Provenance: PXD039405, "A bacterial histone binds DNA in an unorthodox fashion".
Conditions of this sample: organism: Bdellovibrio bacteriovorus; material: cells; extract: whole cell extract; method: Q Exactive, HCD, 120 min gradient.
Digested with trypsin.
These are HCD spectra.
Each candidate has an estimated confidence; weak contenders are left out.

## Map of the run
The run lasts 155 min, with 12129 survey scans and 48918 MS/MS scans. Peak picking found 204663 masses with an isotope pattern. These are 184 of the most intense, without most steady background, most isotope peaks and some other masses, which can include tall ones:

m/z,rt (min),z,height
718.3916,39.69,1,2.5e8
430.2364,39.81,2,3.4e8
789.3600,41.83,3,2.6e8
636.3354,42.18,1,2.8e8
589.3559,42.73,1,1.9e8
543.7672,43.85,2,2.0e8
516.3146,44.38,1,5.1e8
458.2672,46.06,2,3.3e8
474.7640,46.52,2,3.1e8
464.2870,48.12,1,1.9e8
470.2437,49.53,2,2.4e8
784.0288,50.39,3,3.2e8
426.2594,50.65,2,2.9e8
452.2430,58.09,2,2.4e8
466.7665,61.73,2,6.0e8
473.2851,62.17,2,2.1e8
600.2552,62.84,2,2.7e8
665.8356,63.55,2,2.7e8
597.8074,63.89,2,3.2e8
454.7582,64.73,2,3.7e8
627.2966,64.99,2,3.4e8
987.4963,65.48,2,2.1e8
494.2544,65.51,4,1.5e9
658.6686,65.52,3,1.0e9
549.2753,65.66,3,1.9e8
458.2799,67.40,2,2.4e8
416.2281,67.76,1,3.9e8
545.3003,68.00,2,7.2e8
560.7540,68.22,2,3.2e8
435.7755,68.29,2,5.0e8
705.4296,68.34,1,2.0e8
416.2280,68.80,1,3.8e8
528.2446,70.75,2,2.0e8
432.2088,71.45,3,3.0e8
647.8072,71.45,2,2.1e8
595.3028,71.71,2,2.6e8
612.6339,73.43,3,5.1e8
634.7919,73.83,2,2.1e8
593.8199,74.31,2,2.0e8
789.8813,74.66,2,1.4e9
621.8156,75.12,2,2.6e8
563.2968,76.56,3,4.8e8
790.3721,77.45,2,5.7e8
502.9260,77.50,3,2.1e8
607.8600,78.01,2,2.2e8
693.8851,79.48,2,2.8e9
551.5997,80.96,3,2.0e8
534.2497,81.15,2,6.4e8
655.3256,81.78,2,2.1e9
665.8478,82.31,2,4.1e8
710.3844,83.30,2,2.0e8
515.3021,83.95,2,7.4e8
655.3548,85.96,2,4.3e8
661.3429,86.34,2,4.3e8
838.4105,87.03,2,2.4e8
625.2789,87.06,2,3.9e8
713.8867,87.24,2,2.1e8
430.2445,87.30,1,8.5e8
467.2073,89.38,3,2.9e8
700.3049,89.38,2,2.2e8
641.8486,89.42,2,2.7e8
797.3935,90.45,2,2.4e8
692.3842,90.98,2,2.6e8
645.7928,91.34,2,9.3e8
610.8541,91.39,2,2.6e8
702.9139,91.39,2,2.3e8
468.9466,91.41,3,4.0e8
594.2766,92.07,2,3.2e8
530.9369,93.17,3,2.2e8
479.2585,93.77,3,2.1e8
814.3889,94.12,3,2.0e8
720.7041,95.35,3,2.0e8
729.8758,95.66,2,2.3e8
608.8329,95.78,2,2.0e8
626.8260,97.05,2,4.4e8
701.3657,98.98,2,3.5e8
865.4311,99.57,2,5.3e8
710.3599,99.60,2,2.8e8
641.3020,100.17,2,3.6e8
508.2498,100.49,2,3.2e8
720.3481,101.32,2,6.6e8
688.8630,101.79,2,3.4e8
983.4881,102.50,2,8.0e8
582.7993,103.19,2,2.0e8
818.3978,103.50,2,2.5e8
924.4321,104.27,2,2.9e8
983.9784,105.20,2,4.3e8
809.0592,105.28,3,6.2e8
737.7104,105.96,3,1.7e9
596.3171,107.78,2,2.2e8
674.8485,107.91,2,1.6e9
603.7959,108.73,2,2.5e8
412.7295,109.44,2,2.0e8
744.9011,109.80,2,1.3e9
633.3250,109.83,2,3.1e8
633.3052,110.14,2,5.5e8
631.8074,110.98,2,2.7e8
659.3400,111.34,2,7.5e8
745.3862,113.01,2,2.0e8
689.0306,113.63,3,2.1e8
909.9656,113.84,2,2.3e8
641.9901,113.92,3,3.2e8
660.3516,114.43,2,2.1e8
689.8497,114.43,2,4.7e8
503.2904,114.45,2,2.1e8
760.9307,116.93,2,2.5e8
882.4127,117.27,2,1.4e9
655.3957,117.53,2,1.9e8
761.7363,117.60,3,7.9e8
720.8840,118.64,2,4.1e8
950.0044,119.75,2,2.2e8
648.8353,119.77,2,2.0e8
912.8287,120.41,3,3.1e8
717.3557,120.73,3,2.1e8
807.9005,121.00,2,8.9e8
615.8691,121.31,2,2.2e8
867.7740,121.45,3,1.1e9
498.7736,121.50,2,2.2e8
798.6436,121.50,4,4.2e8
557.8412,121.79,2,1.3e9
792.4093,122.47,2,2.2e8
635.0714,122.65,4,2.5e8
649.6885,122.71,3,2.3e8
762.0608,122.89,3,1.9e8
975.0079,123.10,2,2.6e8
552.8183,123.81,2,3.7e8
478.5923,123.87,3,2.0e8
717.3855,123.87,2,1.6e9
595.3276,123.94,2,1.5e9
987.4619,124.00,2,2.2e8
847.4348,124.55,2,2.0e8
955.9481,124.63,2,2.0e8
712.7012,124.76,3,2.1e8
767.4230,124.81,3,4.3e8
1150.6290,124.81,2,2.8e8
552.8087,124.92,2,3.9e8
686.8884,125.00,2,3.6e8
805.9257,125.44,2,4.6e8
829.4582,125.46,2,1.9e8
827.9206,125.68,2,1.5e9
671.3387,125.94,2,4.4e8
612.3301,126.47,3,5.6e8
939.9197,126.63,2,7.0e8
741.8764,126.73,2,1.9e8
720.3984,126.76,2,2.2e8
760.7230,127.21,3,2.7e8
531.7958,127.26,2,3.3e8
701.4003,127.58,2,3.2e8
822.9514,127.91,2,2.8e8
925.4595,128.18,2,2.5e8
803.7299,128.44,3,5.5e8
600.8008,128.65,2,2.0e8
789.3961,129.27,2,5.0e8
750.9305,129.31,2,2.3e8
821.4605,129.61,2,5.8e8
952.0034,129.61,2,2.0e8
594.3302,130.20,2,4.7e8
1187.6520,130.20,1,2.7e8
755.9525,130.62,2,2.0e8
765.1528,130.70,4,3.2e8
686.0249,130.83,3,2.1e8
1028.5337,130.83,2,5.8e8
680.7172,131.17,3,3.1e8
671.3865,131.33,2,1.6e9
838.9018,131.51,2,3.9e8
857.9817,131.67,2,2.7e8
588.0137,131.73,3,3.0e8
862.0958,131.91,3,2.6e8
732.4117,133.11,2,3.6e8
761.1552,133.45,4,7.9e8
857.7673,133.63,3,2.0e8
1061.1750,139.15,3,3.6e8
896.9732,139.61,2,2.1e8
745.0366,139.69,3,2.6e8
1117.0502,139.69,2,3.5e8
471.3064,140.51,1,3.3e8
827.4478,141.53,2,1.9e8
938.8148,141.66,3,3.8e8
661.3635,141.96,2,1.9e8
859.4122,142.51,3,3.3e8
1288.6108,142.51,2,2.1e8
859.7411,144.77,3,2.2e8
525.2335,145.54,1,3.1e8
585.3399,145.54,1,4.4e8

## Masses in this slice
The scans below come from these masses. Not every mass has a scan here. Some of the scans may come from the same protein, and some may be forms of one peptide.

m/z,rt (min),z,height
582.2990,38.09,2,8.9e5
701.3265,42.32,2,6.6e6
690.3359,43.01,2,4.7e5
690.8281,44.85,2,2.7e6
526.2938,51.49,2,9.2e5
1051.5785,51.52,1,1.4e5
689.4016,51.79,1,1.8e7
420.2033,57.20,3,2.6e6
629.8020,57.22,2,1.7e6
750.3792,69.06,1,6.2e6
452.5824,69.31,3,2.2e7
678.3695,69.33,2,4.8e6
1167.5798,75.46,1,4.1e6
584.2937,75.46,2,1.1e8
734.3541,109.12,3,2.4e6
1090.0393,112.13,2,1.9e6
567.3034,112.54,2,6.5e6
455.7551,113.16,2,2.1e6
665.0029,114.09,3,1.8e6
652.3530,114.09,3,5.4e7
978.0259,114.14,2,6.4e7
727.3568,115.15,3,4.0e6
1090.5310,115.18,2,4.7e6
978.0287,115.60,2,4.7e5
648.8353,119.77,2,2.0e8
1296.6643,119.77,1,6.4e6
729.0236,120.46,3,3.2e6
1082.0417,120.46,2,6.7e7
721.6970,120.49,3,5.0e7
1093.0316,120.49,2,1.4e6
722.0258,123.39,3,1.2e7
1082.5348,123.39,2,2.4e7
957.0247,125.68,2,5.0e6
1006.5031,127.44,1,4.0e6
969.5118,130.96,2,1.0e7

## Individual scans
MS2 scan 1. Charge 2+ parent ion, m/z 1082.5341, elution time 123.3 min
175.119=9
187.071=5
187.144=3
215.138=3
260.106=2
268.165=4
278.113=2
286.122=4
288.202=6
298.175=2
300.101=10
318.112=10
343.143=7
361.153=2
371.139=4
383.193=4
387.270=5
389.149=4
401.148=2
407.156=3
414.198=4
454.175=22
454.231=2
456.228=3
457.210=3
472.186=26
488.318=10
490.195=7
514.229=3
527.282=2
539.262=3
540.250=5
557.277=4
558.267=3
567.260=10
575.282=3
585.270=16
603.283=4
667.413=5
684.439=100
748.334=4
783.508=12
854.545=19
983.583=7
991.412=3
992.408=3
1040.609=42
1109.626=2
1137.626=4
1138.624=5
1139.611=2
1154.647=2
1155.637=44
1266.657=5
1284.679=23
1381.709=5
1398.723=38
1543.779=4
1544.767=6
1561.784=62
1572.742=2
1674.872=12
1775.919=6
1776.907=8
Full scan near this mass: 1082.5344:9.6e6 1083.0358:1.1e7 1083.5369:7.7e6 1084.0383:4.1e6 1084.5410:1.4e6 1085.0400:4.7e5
Marked peaks: y1 at 175.119, y2 at 288.202, y3 at 387.270, y4 at 488.318, y6 at 684.439, y7 at 783.508, y8 at 854.545, y9 at 983.583, y10 at 1040.609, y11 at 1155.637, y12 at 1284.679, y13 at 1398.723, y14 at 1561.784, y15 at 1674.872, y16 at 1775.919, b2 at 187.071, b3 at 318.112, b4 at 389.149, b5 at 490.195, b6 at 603.283, y6-NH3 at 667.413, y11-H2O at 1137.626, y12-H2O at 1266.657, y14-H2O at 1543.779, y14-NH3 at 1544.767, b3-H2O at 300.101, b4-H2O at 371.139, b5-H2O at 472.186, b6-H2O at 585.270, b7-H2O at 748.334, b9-H2O at 991.412, b9-NH3 at 992.408, a4 at 361.153, a6 at 575.282, int TI-CO at 187.144, int TI at 215.138, int GMA at 260.106, int AVP at 268.165, int YN at 278.113, int PVT at 298.175, int YNE at 407.156, y11-H2O 13C at 1138.624
Ranking:
1. EGMATIYNEN[+0.9840]GEAVPVTVLR (firm, 99%)
Protein: Large ribosomal subunit protein uL3 (rplC, Q6MJ15)

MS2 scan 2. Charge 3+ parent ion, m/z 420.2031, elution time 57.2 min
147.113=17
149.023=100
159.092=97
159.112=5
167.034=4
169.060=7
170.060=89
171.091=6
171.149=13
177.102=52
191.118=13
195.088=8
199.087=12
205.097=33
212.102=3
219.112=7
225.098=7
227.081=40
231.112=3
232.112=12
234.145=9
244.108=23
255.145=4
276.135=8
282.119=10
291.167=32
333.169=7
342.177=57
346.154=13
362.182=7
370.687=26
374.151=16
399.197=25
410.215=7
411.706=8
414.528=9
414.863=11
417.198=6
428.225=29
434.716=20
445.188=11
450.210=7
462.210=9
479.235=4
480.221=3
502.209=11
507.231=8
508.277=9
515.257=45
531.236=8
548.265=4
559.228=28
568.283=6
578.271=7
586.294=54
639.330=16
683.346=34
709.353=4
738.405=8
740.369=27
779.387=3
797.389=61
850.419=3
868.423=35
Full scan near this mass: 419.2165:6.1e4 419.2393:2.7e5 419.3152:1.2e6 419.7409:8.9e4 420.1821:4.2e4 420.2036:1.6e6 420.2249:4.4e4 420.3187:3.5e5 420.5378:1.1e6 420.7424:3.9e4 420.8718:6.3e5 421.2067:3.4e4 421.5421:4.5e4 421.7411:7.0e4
Marked peaks: y1 at 147.113, y2 at 234.145, y3 at 291.167, y4 at 428.225, y5 at 515.257, y6 at 586.294, y7 at 683.346, y7++ at 342.177, y8 at 740.369, y8++ at 370.687, y9 at 797.389, y9++ at 399.197, y10 at 868.423, y10++ at 434.716, b2 at 244.108, b4 at 462.210, y4-H2O at 410.215, y6-H2O at 568.283, y7-H2O++ at 333.169, y10-H2O at 850.419, precursor-NH3+++ at 414.528, int GF-CO at 177.102, int FA-CO at 191.118, int HG at 195.088, int GF at 205.097, int GGP at 212.102, int FA at 219.112, int SH at 225.098, int GFA at 276.135, int SHG at 282.119, int PASHG at 450.210, W immonium at 159.092, precursor-NH3+++ 13C at 414.863
Ranking:
1. WGFAGGPASHGSK (firm, 99%)
Protein: Large ribosomal subunit protein uL3 (rplC, Q6MJ15)

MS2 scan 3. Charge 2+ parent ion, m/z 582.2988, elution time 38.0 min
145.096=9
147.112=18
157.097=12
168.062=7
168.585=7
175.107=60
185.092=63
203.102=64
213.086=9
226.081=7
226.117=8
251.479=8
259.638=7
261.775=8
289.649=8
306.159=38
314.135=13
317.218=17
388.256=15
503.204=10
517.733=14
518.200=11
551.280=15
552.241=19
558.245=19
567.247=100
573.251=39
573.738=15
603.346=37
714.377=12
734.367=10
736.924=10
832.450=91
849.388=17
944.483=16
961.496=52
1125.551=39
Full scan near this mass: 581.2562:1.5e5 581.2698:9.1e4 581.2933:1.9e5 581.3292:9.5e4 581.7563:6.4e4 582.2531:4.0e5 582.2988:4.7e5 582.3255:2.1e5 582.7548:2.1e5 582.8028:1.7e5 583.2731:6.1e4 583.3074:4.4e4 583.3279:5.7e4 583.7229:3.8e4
Marked peaks: y1 at 147.112, y3 at 317.218, y4 at 388.256, y6 at 603.346, y8 at 832.450, y9 at 961.496, b2 at 203.102, y7-NH3 at 714.377, b2-H2O at 185.092, b3-H2O at 314.135, a2 at 175.107
Ranking:
1. TTETQNTAGLK (firm, 99%)
Protein: Large ribosomal subunit protein uL3 (rplC, Q6MJ15)

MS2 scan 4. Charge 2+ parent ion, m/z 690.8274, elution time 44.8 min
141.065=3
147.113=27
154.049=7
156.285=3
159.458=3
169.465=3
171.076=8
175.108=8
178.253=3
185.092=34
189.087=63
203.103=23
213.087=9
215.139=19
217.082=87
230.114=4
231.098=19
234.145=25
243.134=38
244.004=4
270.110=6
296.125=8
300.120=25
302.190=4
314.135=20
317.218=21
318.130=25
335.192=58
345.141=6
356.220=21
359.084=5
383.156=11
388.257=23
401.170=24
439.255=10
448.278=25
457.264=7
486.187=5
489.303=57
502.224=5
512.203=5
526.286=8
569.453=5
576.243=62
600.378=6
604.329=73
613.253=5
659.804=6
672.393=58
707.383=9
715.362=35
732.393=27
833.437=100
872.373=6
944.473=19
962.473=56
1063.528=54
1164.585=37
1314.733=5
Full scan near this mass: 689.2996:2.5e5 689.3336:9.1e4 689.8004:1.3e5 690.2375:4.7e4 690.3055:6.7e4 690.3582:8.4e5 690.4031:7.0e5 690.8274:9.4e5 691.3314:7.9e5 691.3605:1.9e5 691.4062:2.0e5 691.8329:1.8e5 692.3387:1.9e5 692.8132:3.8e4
Relative to scan 3, this peptide measures about 217.06 Da heavier. The peaks in common include scan 3's y1, y3 and y4.
Marked peaks: y1 at 147.113, y3 at 317.218, y4 at 388.257, y5 at 489.303, y6 at 604.329, y7 at 732.393, y8 at 833.437, y9 at 962.473, y10 at 1063.528, y11 at 1164.585, b2 at 217.082, b3 at 318.130, y7-NH3 at 715.362, y9-H2O at 944.473, b3-H2O at 300.120, b4-H2O at 401.170, a2 at 189.087, int TT-CO at 175.108, int TT-H2O at 185.092, int TT at 203.103, int ET-H2O at 213.087, int TQ at 230.114, int ET at 231.098, int TQN[+0.9840] at 345.141
Ranking:
1. SETTETQN[+0.9840]TAGLK (firm, 99%)
Protein: Large ribosomal subunit protein uL3 (rplC, Q6MJ15)

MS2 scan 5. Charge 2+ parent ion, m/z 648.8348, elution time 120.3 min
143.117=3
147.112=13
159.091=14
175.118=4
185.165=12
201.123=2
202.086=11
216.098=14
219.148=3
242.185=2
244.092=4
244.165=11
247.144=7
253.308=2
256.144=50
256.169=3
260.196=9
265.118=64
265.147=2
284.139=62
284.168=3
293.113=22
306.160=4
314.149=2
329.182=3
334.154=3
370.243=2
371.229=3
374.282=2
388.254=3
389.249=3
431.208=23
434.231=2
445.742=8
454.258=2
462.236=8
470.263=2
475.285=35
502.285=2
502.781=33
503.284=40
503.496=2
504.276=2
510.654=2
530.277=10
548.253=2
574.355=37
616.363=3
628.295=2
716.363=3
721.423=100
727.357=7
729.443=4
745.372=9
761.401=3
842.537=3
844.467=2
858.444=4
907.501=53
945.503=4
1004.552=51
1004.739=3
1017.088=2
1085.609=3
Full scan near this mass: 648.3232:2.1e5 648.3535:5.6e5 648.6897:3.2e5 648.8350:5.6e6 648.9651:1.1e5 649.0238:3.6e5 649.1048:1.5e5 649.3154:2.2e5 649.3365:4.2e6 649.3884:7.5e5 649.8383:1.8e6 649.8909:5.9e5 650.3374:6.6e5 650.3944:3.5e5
Marked peaks: y1 at 147.112, y2 at 260.196, y3 at 388.254, y4 at 475.285, y5 at 574.355, y6 at 721.423, y7 at 907.501, y7++ at 454.258, y8 at 1004.552, y8++ at 502.781, b2 at 293.113, y2-H2O at 242.185, y3-H2O at 370.243, y3-NH3 at 371.229, y7-NH3++ at 445.742, a2 at 265.118, int SQ at 216.098, int FV-CO at 219.148, int FV at 247.144, int PW-CO at 256.144, int PW at 284.139, int WF-CO at 306.160, int SQI at 329.182, int WF at 334.154, int PWF at 431.208, int FVSQ at 462.236, int PWFV at 530.277, W immonium at 159.091, y8++ 13C at 503.284
Ranking:
1. YEPWFVSQIK (firm, 99%)
Protein: Large ribosomal subunit protein uL3 (rplC, Q6MJ15)

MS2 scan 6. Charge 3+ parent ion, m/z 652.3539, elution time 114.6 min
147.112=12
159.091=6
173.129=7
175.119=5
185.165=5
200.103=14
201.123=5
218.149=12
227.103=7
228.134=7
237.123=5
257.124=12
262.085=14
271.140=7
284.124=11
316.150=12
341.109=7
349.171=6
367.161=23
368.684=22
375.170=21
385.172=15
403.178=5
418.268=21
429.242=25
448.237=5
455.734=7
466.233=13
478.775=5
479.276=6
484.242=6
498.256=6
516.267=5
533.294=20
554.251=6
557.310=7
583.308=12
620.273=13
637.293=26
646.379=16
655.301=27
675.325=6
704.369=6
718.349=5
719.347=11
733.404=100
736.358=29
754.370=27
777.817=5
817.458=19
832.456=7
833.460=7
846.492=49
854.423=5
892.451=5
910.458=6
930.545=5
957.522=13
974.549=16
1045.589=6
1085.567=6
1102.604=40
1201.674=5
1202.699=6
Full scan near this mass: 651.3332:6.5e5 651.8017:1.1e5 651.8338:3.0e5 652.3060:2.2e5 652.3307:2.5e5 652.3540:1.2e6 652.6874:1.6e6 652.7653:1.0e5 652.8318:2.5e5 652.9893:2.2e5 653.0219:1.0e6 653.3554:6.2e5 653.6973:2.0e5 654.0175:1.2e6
Marked peaks: y1 at 147.112, y2 at 218.149, y4 at 418.268, y5 at 533.294, y6 at 646.379, y7 at 733.404, y8 at 846.492, y9 at 974.549, y10 at 1045.589, y11 at 1102.604, y12 at 1201.674, b2 at 200.103, b3 at 271.140, b6 at 554.251, b7 at 655.301, b8 at 754.370, b10 at 910.458, y2-NH3 at 201.123, y5-NH3 at 516.267, y9-NH3 at 957.522, y9-H2O++ at 478.775, y11-NH3 at 1085.567, b7-H2O at 637.293, b8-H2O at 736.358, b10-H2O at 892.451, int PE at 227.103, int VGA at 228.134, int GAQ at 257.124, int PEG at 284.124, int SID at 316.150, int PEGT at 385.172, int SIDS at 403.178, int PEGTV at 484.242, int PEGTVV at 583.308, y9-H2O++ 13C at 479.276
Ranking:
1. QAAPEGTVVGAQISIDSLAK (firm, 98%)
Protein: Large ribosomal subunit protein uL3 (rplC, Q6MJ15)

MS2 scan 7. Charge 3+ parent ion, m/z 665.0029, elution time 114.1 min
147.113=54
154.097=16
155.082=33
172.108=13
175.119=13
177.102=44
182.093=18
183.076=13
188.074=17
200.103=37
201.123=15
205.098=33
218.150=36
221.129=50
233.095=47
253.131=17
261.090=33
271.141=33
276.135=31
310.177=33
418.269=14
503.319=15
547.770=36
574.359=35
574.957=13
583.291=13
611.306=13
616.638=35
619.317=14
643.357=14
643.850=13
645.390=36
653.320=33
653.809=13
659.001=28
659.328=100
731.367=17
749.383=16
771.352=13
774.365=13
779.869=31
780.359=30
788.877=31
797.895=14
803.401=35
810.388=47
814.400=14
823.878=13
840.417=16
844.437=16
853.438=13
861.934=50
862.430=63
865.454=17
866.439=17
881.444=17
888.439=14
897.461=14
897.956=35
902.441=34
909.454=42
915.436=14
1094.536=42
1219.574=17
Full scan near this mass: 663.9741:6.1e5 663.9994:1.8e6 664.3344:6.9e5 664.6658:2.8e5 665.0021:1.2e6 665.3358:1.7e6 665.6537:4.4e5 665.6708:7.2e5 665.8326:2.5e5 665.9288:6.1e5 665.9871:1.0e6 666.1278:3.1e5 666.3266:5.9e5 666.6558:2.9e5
Marked peaks: y1 at 147.113, y2 at 218.150, y4 at 418.269, y7 at 771.352, y17++ at 861.934, y17+++ at 574.957, y18++ at 897.461, b2 at 200.103, b3 at 271.141, b9 at 853.438, y2-NH3 at 201.123, y8-H2O at 866.439, y12-H2O++ at 611.306, y18-H2O++ at 888.439, b2-H2O at 182.093, b2-NH3 at 183.076, b3-H2O at 253.131, a2 at 172.108, precursor-H2O+++ at 659.001, precursor-NH3+++ at 659.328, y17++ 13C at 862.430
Ranking:
1. QAAPEGTVVGAQISIDSLAK, carrying a calcium ion in place of two protons (+37.947 Da) at an undetermined site (tentative, 40%)
Protein: Large ribosomal subunit protein uL3 (rplC, Q6MJ15), if the peptide is right

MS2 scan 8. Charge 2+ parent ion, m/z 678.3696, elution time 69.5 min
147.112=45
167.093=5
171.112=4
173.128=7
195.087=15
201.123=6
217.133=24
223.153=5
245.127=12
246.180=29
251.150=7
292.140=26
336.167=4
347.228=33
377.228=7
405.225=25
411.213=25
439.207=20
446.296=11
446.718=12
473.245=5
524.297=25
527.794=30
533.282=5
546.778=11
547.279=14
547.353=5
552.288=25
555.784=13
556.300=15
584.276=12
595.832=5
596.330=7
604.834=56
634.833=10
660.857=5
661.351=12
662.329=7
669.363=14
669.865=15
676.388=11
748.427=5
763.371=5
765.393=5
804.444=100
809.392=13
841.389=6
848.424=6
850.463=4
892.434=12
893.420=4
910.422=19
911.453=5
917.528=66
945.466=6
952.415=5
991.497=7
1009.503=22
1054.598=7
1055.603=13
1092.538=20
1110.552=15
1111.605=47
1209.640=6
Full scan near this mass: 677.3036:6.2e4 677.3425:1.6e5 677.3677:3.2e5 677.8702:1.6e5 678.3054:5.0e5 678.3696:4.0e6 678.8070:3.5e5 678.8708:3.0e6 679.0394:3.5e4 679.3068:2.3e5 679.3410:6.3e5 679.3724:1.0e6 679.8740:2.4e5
Marked peaks: y1 at 147.112, y2 at 246.180, y3 at 347.228, y4 at 446.296, y6 at 676.388, y8 at 804.444, y9 at 917.528, y10 at 1054.598, y10++ at 527.794, y11 at 1111.605, y11++ at 556.300, y12++ at 604.834, b2 at 245.127, b4 at 439.207, b5 at 552.288, b8 at 809.392, b10 at 1009.503, b11 at 1110.552, b11++ at 555.784, y12-H2O++ at 595.832, b9-H2O at 892.434, b9-H2O++ at 446.718, b10-H2O at 991.497, b11-H2O at 1092.538, b11-H2O++ at 546.778, a2 at 217.133, a4 at 411.213, a5 at 524.297, precursor-H2O++ at 669.363, int GH-CO at 167.093, int LG at 171.112, int TV-CO at 173.128, int GH at 195.087, int TV at 201.123, int HL-CO at 223.153, int HL at 251.150, int PGH at 292.140, int PGHL at 405.225, int PGHLGA at 533.282, b11-H2O++ 13C at 547.279, y12-H2O++ 13C at 596.330, precursor-H2O++ 13C at 669.865
Ranking:
1. FPGHLGAETVTVK (firm, 99%)
Protein: Large ribosomal subunit protein uL3 (rplC, Q6MJ15)

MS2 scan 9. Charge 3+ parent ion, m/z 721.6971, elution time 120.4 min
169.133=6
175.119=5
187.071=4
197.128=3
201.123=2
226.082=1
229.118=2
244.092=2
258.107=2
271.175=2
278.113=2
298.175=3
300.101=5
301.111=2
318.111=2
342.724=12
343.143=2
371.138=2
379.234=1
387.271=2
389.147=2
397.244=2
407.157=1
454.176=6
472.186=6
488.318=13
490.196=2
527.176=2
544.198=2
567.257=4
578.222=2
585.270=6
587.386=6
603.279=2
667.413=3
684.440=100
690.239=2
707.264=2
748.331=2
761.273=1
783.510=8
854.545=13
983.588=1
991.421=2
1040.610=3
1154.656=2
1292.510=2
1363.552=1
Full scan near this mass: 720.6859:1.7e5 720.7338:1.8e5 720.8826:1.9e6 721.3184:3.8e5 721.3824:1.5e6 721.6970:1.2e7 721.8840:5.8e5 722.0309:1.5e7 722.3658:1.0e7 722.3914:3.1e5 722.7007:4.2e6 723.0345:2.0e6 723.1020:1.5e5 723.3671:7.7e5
Relative to scan 1, this peptide measures about 0.98 Da lighter. Shared peaks include that scan's y1, y3, y4, y6, y7, y8, y9 and y10. Moved by the same mass: that scan's y11 to 1154.656.
Marked peaks: y1 at 175.119, y3 at 387.271, y4 at 488.318, y5 at 587.386, y6 at 684.440, y6++ at 342.724, y7 at 783.510, y8 at 854.545, y9 at 983.588, y10 at 1040.610, y11 at 1154.656, b2 at 187.071, b3 at 318.111, b4 at 389.147, b5 at 490.196, b6 at 603.279, y2-NH3 at 271.175, y6-NH3 at 667.413, b3-H2O at 300.101, b4-H2O at 371.138, b5-H2O at 472.186, b6-H2O at 585.270, b7-H2O at 748.331, b9-H2O at 991.421, b12-NH3 at 1292.510, b13-NH3 at 1363.552, int VP-CO at 169.133, int VP at 197.128, int VT at 201.123, int NE-H2O at 226.082, int NE at 244.092, int GEA at 258.107, int YN at 278.113, int PVT at 298.175, int VPVT at 397.244, int YNE at 407.157
Ranking:
1. EGMATIYNENGEAVPVTVLR (firm, 99%)
Protein: Large ribosomal subunit protein uL3 (rplC, Q6MJ15)

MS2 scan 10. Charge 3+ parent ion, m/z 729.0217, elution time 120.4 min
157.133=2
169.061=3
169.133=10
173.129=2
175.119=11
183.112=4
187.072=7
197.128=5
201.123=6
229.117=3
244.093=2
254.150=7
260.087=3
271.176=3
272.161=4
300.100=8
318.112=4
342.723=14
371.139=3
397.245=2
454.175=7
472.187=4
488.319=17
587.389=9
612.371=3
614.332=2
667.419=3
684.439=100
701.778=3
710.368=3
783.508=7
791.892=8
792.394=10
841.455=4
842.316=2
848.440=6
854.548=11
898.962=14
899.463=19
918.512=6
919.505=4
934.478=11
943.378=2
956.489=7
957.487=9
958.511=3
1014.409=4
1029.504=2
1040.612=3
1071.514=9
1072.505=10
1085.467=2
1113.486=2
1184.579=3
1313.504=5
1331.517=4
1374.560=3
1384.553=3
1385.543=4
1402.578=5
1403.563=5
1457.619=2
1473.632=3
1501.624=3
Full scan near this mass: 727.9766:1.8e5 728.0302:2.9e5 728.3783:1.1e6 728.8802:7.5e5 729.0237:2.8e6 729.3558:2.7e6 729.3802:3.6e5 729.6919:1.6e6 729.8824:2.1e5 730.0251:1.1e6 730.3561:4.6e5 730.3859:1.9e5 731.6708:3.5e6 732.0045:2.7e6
Relative to scan 9, this peptide measures about 21.97 Da heavier. Recurring here: scan 9's y1, y4, y5, y6, y6++, y7, y8 and y10.
Marked peaks: y1 at 175.119, y4 at 488.319, y5 at 587.389, y6 at 684.439, y6++ at 342.723, y7 at 783.508, y8 at 854.548, y10 at 1040.612, y13++ at 710.368, y14++ at 791.892, y15++ at 848.440, y16++ at 898.962, y17++ at 934.478, b2 at 187.072, b3 at 318.112, b12 at 1331.517, b14 at 1501.624, y2-NH3 at 271.176, y6-NH3 at 667.419, b2-H2O at 169.061, b3-H2O at 300.100, b4-H2O at 371.139, b5-H2O at 472.187, b12-H2O at 1313.504, b13-H2O at 1384.553, b13-NH3 at 1385.543, a14 at 1473.632, int VP-CO at 169.133, int VT-CO at 173.129, int VT-H2O at 183.112, int VP at 197.128, int VT at 201.123, int VPVT at 397.245, y14++ 13C at 792.394, y16++ 13C at 899.463
Ranking:
1. EGMATIYNENGEAVPVTVLR plus a sodium ion in place of a proton (+21.982 Da), site not determined (good, 90%)
Protein: Large ribosomal subunit protein uL3 (rplC, Q6MJ15)

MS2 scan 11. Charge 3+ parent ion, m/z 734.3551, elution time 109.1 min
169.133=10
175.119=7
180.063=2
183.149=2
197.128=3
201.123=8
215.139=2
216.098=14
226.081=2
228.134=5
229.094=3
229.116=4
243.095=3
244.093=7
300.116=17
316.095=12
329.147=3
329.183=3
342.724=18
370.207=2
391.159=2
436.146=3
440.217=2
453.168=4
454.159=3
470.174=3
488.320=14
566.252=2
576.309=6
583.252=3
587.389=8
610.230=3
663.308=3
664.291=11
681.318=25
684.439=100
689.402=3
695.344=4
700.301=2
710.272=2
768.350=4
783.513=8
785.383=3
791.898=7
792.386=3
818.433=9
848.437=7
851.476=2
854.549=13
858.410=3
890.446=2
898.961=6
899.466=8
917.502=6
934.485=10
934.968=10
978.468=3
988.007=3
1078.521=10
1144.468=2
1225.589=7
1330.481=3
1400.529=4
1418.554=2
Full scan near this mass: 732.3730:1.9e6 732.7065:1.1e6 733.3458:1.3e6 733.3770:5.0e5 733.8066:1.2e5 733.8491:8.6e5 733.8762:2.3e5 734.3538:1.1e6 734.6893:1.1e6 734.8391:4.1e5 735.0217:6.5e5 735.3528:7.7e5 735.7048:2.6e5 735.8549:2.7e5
Compared with scan 10, the neutral mass is about 16.00 Da heavier. The peaks in common include that scan's y6, y6++, y7, y8, y14++, y15++, y16++ and y17++.
Marked peaks: y1 at 175.119, y4 at 488.320, y5 at 587.389, y6 at 684.439, y6++ at 342.724, y7 at 783.513, y8 at 854.549, y14++ at 791.898, y15++ at 848.437, y16++ at 898.961, y17++ at 934.485, b13 at 1418.554, y16-NH3++ at 890.446, b3-H2O at 316.095, b12-NH3 at 1330.481, b13-H2O at 1400.529, int VP-CO at 169.133, int VP at 197.128, int VT at 201.123, int TI at 215.139, y16++ 13C at 899.466
Ranking:
1. EGM[+15.9949]ATIYNENGEAVPVTVLR, carrying a sodium ion in place of a proton (+21.982 Da) at an undetermined site (good, 90%)
Protein: Large ribosomal subunit protein uL3 (rplC, Q6MJ15)

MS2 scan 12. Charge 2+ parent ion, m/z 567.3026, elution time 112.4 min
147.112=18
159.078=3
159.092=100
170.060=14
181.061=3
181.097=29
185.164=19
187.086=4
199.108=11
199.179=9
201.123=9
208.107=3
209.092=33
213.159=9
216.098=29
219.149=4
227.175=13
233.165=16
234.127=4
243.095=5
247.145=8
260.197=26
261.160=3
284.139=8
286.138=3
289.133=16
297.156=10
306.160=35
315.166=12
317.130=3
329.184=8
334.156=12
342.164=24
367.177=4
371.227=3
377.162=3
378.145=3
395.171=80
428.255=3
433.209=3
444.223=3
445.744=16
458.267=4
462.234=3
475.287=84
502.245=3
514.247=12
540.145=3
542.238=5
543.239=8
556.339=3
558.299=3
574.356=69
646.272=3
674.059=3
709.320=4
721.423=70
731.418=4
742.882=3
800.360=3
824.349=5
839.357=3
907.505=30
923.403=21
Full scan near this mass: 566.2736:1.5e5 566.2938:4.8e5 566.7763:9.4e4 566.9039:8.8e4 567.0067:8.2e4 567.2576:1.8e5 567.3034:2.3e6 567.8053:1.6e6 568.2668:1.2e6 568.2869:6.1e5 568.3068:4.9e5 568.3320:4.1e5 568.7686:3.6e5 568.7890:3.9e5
Relative to scan 5, the neutral mass is about 163.06 Da lighter. Recurring here: that scan's y1, y2, y4, y5, y6 and y7.
Marked peaks: y1 at 147.112, y2 at 260.197, y4 at 475.287, y5 at 574.356, y6 at 721.423, y7 at 907.505, y3-NH3 at 371.227, y5-H2O at 556.339, y7-NH3++ at 445.744, b2-H2O at 209.092, b3-H2O at 395.171, b4-H2O at 542.238, a2 at 199.108, precursor-H2O++ at 558.299, int SQ at 216.098, int FV-CO at 219.149, int FV at 247.145, int PW at 284.139, int VSQ-H2O at 297.156, int WF-CO at 306.160, int VSQ at 315.166, int SQI at 329.184, int WF at 334.156, int FVSQ at 462.234, W immonium at 159.092
Ranking:
1. EPWFVSQIK (firm, 99%)
Protein: Large ribosomal subunit protein uL3 (rplC, Q6MJ15)

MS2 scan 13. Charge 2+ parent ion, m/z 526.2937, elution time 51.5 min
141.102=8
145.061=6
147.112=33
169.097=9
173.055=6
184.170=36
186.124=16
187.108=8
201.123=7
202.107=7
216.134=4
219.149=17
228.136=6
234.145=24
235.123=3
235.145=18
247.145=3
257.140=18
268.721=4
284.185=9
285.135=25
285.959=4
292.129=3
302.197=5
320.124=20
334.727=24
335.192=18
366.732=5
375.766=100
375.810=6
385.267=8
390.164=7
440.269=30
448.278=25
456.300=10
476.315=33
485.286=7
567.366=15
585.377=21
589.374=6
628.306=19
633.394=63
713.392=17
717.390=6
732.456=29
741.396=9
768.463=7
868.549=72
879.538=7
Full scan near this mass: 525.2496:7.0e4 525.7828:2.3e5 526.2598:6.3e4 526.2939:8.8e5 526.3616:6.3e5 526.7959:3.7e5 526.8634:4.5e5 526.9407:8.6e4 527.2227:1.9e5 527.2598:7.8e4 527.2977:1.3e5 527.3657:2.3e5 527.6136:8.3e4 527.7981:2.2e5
Marked peaks: y1 at 147.112, y2 at 234.145, y3 at 335.192, y4 at 448.278, y5 at 633.394, y6 at 732.456, y6++ at 366.732, y7 at 879.538, y7++ at 440.269, b2 at 173.055, b3 at 320.124, b6 at 717.390, y2-H2O at 216.134, a2 at 145.061, a3 at 292.129
Ranking:
1. GDFVK[+57.0215]ITSK (good, 90%)
Protein: Large ribosomal subunit protein uL3 (rplC, Q6MJ15)

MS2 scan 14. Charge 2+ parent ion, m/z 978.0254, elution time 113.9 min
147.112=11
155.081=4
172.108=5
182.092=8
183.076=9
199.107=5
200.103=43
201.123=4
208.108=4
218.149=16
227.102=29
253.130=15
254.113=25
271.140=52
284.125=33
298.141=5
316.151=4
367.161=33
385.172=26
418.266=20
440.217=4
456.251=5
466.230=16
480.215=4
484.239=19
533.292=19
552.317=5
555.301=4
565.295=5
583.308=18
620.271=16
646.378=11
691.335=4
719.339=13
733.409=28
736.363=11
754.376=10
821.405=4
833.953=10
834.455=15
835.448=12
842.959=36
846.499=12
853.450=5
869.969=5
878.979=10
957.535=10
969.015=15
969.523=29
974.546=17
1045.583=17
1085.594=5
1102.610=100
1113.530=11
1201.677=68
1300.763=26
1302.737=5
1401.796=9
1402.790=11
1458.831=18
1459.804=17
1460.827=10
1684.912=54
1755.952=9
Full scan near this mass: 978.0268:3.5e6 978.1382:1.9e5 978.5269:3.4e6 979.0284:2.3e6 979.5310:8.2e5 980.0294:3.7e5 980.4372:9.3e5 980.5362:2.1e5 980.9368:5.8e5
The same neutral mass as scan 6, at another charge. Shared peaks include that scan's y5, y6, y7, y8, y9, y10, y11 and y12.
Marked peaks: y1 at 147.112, y2 at 218.149, y4 at 418.266, y5 at 533.292, y6 at 646.378, y7 at 733.409, y8 at 846.499, y9 at 974.546, y10 at 1045.583, y11 at 1102.610, y12 at 1201.677, y13 at 1300.763, y14 at 1401.796, y15 at 1458.831, y17 at 1684.912, y17++ at 842.959, y18 at 1755.952, b2 at 200.103, b3 at 271.140, b8 at 754.376, b9 at 853.450, y2-NH3 at 201.123, y9-NH3 at 957.535, y11-NH3 at 1085.594, y17-H2O++ at 833.953, y17-NH3++ at 834.455, y18-NH3++ at 869.969, b2-H2O at 182.092, b2-NH3 at 183.076, b3-H2O at 253.130, b3-NH3 at 254.113, b5-NH3 at 480.215, b8-H2O at 736.363, a2 at 172.108, precursor-H2O++ at 969.015, precursor-NH3++ at 969.523, int PE-CO at 199.107, int PE at 227.102, int PEG at 284.125, int APE at 298.141, int SID at 316.151, int PEGT at 385.172, int PEGTV at 484.239, int PEGTVV at 583.308, y14 13C at 1402.790
Ranking:
1. QAAPEGTVVGAQISIDSLAK (firm, 99%)
Protein: Large ribosomal subunit protein uL3 (rplC, Q6MJ15)

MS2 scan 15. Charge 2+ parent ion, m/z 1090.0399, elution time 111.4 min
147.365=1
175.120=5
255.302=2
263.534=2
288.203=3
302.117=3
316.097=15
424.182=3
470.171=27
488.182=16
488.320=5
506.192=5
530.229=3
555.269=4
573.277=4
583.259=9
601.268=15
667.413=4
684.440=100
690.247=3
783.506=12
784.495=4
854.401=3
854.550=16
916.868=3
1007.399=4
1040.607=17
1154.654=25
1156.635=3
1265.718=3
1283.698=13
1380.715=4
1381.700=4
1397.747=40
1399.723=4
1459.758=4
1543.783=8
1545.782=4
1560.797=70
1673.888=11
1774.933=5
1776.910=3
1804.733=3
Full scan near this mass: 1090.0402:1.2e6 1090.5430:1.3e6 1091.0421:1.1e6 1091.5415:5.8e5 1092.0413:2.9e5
Compared with scan 9, the neutral mass is about 16.00 Da heavier. Recurring here: scan 9's y1, y4, y6, y7, y8, y10 and y11. Shifted by that mass: that scan's b5 to 506.192.
Marked peaks: y1 at 175.120, y2 at 288.203, y4 at 488.320, y6 at 684.440, y7 at 783.506, y8 at 854.550, y10 at 1040.607, y11 at 1154.654, y12 at 1283.698, y13 at 1397.747, y14 at 1560.797, y15 at 1673.888, y16 at 1774.933, b5 at 506.192, y6-NH3 at 667.413, y13-NH3 at 1380.715, y14-NH3 at 1543.783, b3-H2O at 316.097, b5-H2O at 488.182, b6-H2O at 601.268
Ranking:
1. EGM[+15.9949]ATIYNENGEAVPVTVLR (firm, 99%)
Protein: Large ribosomal subunit protein uL3 (rplC, Q6MJ15)

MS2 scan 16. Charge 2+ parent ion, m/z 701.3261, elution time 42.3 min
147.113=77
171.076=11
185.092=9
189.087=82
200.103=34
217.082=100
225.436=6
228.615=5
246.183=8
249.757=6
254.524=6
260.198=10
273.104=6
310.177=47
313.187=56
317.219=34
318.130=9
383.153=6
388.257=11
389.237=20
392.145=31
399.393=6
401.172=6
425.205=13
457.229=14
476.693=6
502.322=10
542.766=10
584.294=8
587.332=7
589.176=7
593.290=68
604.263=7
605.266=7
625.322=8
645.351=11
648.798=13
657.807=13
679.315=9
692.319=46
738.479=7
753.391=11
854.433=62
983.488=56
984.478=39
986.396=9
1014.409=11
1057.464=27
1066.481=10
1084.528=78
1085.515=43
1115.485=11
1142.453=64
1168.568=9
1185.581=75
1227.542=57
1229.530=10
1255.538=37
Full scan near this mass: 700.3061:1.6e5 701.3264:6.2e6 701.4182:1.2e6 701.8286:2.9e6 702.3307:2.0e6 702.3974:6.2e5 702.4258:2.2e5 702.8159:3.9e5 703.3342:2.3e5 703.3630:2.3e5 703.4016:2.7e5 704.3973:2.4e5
Marked peaks: none
Ranking: unassigned

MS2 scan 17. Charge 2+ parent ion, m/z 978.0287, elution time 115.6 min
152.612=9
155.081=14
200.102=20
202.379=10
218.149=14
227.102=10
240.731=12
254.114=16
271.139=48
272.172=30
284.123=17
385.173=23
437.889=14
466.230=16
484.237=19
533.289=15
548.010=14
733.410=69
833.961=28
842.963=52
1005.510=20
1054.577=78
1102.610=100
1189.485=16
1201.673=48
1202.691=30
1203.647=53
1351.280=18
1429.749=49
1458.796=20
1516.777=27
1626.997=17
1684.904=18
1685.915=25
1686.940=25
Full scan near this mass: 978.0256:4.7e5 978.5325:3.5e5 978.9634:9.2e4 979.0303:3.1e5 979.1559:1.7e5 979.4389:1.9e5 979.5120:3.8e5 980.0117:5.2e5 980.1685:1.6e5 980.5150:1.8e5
Same neutral mass as scan 6, at another charge. The peaks in common include scan 6's b2, b3, y2, y5, y7, y11 and y12.
Marked peaks: y2 at 218.149, y5 at 533.289, y7 at 733.410, y11 at 1102.610, y12 at 1201.673, y15 at 1458.796, y17 at 1684.904, y17++ at 842.963, b2 at 200.102, b3 at 271.139, y17-H2O++ at 833.961, b3-NH3 at 254.114, int PE at 227.102, int PEG at 284.123, int PEGT at 385.173, int PEGTV at 484.237, y17 13C at 1685.915
Ranking:
1. QAAPEGTVVGAQISIDSLAK (good, 90%)
Protein: Large ribosomal subunit protein uL3 (rplC, Q6MJ15)

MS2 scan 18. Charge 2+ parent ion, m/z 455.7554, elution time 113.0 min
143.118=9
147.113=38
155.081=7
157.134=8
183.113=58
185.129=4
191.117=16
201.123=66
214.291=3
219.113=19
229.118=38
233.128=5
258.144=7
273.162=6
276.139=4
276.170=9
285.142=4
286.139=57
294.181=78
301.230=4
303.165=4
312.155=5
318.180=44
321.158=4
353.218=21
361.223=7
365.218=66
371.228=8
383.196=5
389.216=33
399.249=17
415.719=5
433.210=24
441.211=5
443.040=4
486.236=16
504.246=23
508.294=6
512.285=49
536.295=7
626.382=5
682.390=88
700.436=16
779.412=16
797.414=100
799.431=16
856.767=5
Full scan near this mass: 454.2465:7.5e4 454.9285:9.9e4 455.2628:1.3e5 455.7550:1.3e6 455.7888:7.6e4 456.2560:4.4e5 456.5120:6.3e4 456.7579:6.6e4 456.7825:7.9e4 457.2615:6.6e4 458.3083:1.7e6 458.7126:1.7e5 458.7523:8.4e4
Marked peaks: y1 at 147.113, y2 at 294.181, y3 at 365.218, y4 at 512.285, y6 at 682.390, y7 at 797.414, b2 at 229.118, b3 at 286.139, y2-H2O at 276.170, a2 at 201.123, a3 at 258.144, int FA-CO at 191.117, int FA at 219.113, int GLF at 318.180, int GLFA at 389.216, int N[+0.9840]GLF at 433.210
Ranking:
1. LN[+0.9840]GLFAFK (firm, 99%)
Protein: Large ribosomal subunit protein uL3 (rplC, Q6MJ15)

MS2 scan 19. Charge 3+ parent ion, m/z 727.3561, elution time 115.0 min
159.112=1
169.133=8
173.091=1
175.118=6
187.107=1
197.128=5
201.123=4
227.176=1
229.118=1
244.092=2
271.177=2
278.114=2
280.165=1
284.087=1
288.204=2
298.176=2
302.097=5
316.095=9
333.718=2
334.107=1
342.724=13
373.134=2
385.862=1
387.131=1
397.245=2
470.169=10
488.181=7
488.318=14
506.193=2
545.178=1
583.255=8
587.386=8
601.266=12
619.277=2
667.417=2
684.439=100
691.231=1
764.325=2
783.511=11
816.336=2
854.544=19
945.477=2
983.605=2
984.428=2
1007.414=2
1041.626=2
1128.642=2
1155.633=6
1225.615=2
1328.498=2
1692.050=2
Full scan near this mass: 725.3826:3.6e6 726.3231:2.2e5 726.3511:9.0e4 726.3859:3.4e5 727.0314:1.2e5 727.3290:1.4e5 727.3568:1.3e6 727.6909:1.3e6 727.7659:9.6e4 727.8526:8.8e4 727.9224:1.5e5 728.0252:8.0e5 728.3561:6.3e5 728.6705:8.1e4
Against scan 15, this peptide measures about 0.98 Da heavier. Shared peaks include scan 15's b5, y1, y2, y4, y6, y7 and y8. Shifted by that mass: scan 15's y11 to 1155.633.
Marked peaks: y1 at 175.118, y2 at 288.204, y4 at 488.318, y5 at 587.386, y6 at 684.439, y6++ at 342.724, y7 at 783.511, y8 at 854.544, y11 at 1155.633, b3 at 334.107, b5 at 506.193, b6 at 619.277, y2-NH3 at 271.177, y6-NH3 at 667.417, y6-H2O++ at 333.718, b3-H2O at 316.095, b4-H2O at 387.131, b5-H2O at 488.181, b6-H2O at 601.266, b7-H2O at 764.325, b9-H2O at 1007.414, int VP-CO at 169.133, int AT at 173.091, int VP at 197.128, int VT at 201.123, int NE at 244.092, int YN at 278.114, int PVT-H2O at 280.165, int EN[+0.9840]G-H2O at 284.087, int PVT at 298.176, int EN[+0.9840]G at 302.097, int N[+0.9840]GEA at 373.134, int VPVT at 397.245
Ranking:
1. EGM[+15.9949]ATIYNEN[+0.9840]GEAVPVTVLR (good, 90%)
Protein: Large ribosomal subunit protein uL3 (rplC, Q6MJ15)

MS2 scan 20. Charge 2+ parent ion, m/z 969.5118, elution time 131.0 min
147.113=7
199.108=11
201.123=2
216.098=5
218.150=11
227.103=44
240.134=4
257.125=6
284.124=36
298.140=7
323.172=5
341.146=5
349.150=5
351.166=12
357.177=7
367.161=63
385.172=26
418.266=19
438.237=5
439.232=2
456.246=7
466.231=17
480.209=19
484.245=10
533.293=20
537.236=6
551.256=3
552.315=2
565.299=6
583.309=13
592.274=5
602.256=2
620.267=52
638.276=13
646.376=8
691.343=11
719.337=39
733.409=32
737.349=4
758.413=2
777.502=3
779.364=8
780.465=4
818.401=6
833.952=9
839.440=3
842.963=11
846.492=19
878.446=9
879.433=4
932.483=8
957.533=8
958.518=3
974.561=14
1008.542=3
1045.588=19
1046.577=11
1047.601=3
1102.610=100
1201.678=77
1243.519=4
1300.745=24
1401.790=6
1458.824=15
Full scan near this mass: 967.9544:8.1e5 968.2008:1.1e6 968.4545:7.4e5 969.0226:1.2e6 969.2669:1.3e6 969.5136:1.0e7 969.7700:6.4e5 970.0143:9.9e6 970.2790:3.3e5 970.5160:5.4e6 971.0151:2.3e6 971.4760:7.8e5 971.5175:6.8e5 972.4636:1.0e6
Against scan 14, this peptide measures about 17.03 Da lighter. Recurring here: scan 14's y9, y10, y11, y12, y13, y14, y15 and y17++. Shifted by that mass: scan 14's b8 to 737.349.
Marked peaks: y1 at 147.113, y2 at 218.150, y4 at 418.266, y5 at 533.293, y6 at 646.376, y7 at 733.409, y8 at 846.492, y9 at 974.561, y10 at 1045.588, y11 at 1102.610, y12 at 1201.678, y13 at 1300.745, y14 at 1401.790, y15 at 1458.824, y17++ at 842.963, b4 at 351.166, b5 at 480.209, b6 at 537.236, b7 at 638.276, b8 at 737.349, y2-NH3 at 201.123, y9-NH3 at 957.533, y17-H2O++ at 833.952, b7-H2O at 620.267, b8-H2O at 719.337, b9-H2O at 818.401, a4 at 323.172, int PE-CO at 199.108, int PE at 227.103, int AAP at 240.134, int GAQ at 257.125, int PEG at 284.124, int APE at 298.140, int PEGT at 385.172, int PEGTVV at 583.309
Ranking:
1. [-17.0265]-QAAPEGTVVGAQISIDSLAK (firm, 99%)
Protein: Large ribosomal subunit protein uL3 (rplC, Q6MJ15)

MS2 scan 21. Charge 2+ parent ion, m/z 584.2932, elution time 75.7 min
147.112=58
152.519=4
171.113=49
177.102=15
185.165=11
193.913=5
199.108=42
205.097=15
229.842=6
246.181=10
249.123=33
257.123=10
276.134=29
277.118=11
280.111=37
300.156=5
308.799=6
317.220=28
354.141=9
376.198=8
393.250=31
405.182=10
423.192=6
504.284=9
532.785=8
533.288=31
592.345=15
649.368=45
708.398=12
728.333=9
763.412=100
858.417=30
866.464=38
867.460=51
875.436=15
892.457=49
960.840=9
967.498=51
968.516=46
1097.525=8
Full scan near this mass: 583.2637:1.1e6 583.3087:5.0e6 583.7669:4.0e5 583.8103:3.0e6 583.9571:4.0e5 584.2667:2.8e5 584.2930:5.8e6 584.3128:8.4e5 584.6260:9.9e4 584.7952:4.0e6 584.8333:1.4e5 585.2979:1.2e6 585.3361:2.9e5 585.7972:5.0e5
Marked peaks: y1 at 147.112, y2 at 246.181, y3 at 393.250, y5 at 592.345, y6 at 649.368, y7 at 763.412, y8 at 892.457, b3 at 276.134, b4 at 405.182, y4-NH3 at 504.284, y8-NH3 at 875.436, int GAQ at 257.123
Ranking:
1. AGFENGAQFVK (firm, 99%)
Protein: Large ribosomal subunit protein uL3 (rplC, Q6MJ15)

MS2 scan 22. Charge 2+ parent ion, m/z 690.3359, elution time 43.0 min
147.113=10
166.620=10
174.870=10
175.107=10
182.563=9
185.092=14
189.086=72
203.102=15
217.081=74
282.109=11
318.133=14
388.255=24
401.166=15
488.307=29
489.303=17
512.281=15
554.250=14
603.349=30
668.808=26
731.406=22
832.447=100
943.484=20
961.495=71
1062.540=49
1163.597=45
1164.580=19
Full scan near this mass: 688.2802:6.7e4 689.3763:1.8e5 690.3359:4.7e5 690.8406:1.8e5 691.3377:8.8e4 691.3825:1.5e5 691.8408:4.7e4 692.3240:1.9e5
Relative to scan 4, this peptide measures about 0.98 Da lighter. The peaks in common include scan 4's b2, b3, y1, y4 and y5. Moved by the same mass: scan 4's y6 to 603.349, y7 to 731.406, y8 to 832.447, y9 to 961.495, y10 to 1062.540.
Marked peaks: y1 at 147.113, y4 at 388.255, y5 at 489.303, y6 at 603.349, y7 at 731.406, y8 at 832.447, y9 at 961.495, y10 at 1062.540, y11 at 1163.597, b2 at 217.081, b3 at 318.133, y9-H2O at 943.484, b4-H2O at 401.166, a2 at 189.086, int TT-CO at 175.107, int TT-H2O at 185.092, int TT at 203.102
Ranking:
1. SETTETQNTAGLK (firm, 99%)
Protein: Large ribosomal subunit protein uL3 (rplC, Q6MJ15)

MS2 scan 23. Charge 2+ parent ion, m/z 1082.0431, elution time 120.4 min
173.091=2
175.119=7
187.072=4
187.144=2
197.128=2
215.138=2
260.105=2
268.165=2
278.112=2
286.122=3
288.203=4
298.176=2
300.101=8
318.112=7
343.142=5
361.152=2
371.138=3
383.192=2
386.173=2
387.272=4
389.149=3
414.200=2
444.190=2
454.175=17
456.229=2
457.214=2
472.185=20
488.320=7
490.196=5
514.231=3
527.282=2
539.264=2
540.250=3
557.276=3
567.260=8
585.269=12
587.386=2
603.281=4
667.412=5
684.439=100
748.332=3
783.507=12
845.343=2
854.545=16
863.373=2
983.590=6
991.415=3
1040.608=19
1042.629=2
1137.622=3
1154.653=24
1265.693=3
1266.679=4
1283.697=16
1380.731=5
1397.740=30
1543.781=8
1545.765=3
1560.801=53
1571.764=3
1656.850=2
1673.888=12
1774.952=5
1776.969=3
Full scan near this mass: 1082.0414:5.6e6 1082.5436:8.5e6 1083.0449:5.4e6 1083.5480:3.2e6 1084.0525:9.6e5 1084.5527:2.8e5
Same neutral mass as scan 9, at another charge and at about the same time. Shared peaks include that scan's y4, y5, y6, y7, y8, y9, y10 and y11.
Marked peaks: y1 at 175.119, y2 at 288.203, y3 at 387.272, y4 at 488.320, y5 at 587.386, y6 at 684.439, y7 at 783.507, y8 at 854.545, y9 at 983.590, y10 at 1040.608, y11 at 1154.653, y12 at 1283.697, y13 at 1397.740, y14 at 1560.801, y15 at 1673.888, b2 at 187.072, b3 at 318.112, b4 at 389.149, b5 at 490.196, b6 at 603.281, y6-NH3 at 667.412, y11-NH3 at 1137.622, y12-H2O at 1265.693, y12-NH3 at 1266.679, y14-NH3 at 1543.781, y15-NH3 at 1656.850, b3-H2O at 300.101, b4-H2O at 371.138, b5-H2O at 472.185, b6-H2O at 585.269, b7-H2O at 748.332, b9-H2O at 991.415, a4 at 361.152, int AT at 173.091, int TI-CO at 187.144, int VP at 197.128, int TI at 215.138, int GMA at 260.105, int AVP at 268.165, int YN at 278.112, int PVT at 298.176
Ranking:
1. EGMATIYNENGEAVPVTVLR (firm, 99%)
Protein: Large ribosomal subunit protein uL3 (rplC, Q6MJ15)

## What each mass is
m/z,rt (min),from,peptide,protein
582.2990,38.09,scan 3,TTETQNTAGLK,rplC
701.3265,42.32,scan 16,unassigned,-
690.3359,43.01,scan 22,SETTETQNTAGLK,rplC
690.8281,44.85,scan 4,SETTETQN[+0.9840]TAGLK,rplC
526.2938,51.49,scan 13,GDFVK[+57.0215]ITSK,rplC
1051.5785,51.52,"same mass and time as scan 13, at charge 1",GDFVK[+57.0215]ITSK,rplC
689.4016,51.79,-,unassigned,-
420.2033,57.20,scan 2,WGFAGGPASHGSK,rplC
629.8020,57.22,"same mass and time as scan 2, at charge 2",WGFAGGPASHGSK,rplC
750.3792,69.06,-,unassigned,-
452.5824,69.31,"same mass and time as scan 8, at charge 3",FPGHLGAETVTVK,rplC
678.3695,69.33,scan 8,FPGHLGAETVTVK,rplC
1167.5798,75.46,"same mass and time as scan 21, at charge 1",AGFENGAQFVK,rplC
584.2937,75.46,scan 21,AGFENGAQFVK,rplC
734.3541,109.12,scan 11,"EGM[+15.9949]ATIYNENGEAVPVTVLR, carrying a sodium ion in place of a proton (+21.982 Da) at an undetermined site",rplC
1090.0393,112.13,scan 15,EGM[+15.9949]ATIYNENGEAVPVTVLR,rplC
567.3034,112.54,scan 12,EPWFVSQIK,rplC
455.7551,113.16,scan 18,LN[+0.9840]GLFAFK,rplC
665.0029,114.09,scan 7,QAAPEGTVVGAQISIDSLAK with a calcium ion in place of two protons (+37.947 Da) (unlocalised) (only a guess),"rplC, if the peptide is right"
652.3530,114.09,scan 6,QAAPEGTVVGAQISIDSLAK,rplC
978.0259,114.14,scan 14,QAAPEGTVVGAQISIDSLAK,rplC
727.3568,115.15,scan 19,EGM[+15.9949]ATIYNEN[+0.9840]GEAVPVTVLR,rplC
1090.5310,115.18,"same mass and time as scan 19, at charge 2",EGM[+15.9949]ATIYNEN[+0.9840]GEAVPVTVLR,rplC
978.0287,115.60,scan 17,QAAPEGTVVGAQISIDSLAK,rplC
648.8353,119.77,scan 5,YEPWFVSQIK,rplC
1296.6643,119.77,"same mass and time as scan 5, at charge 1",YEPWFVSQIK,rplC
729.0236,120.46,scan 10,EGMATIYNENGEAVPVTVLR with a sodium ion in place of a proton (+21.982 Da); the site is not settled,rplC
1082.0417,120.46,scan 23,EGMATIYNENGEAVPVTVLR,rplC
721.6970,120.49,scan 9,EGMATIYNENGEAVPVTVLR,rplC
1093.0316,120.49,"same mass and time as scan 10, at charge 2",EGMATIYNENGEAVPVTVLR with a sodium ion in place of a proton (+21.982 Da); the site is not settled,rplC
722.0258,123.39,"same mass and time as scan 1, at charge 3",EGMATIYNEN[+0.9840]GEAVPVTVLR,rplC
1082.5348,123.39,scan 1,EGMATIYNEN[+0.9840]GEAVPVTVLR,rplC
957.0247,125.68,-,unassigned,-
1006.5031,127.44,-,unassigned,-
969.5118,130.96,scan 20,[-17.0265]-QAAPEGTVVGAQISIDSLAK,rplC

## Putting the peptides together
- Scans 1, 2, 3, 4, 5, 6, 8, 9, 10, 11, 12, 13, 14, 15, 17, 18, 19, 20, 21, 22 and 23: 11 peptides of Large ribosomal subunit protein uL3 (rplC, Q6MJ15). These scans cover residues 2-52, 85-95, 99-127, 140-152 and 175-187 of its 220 residues. Scan 7 may belong here too.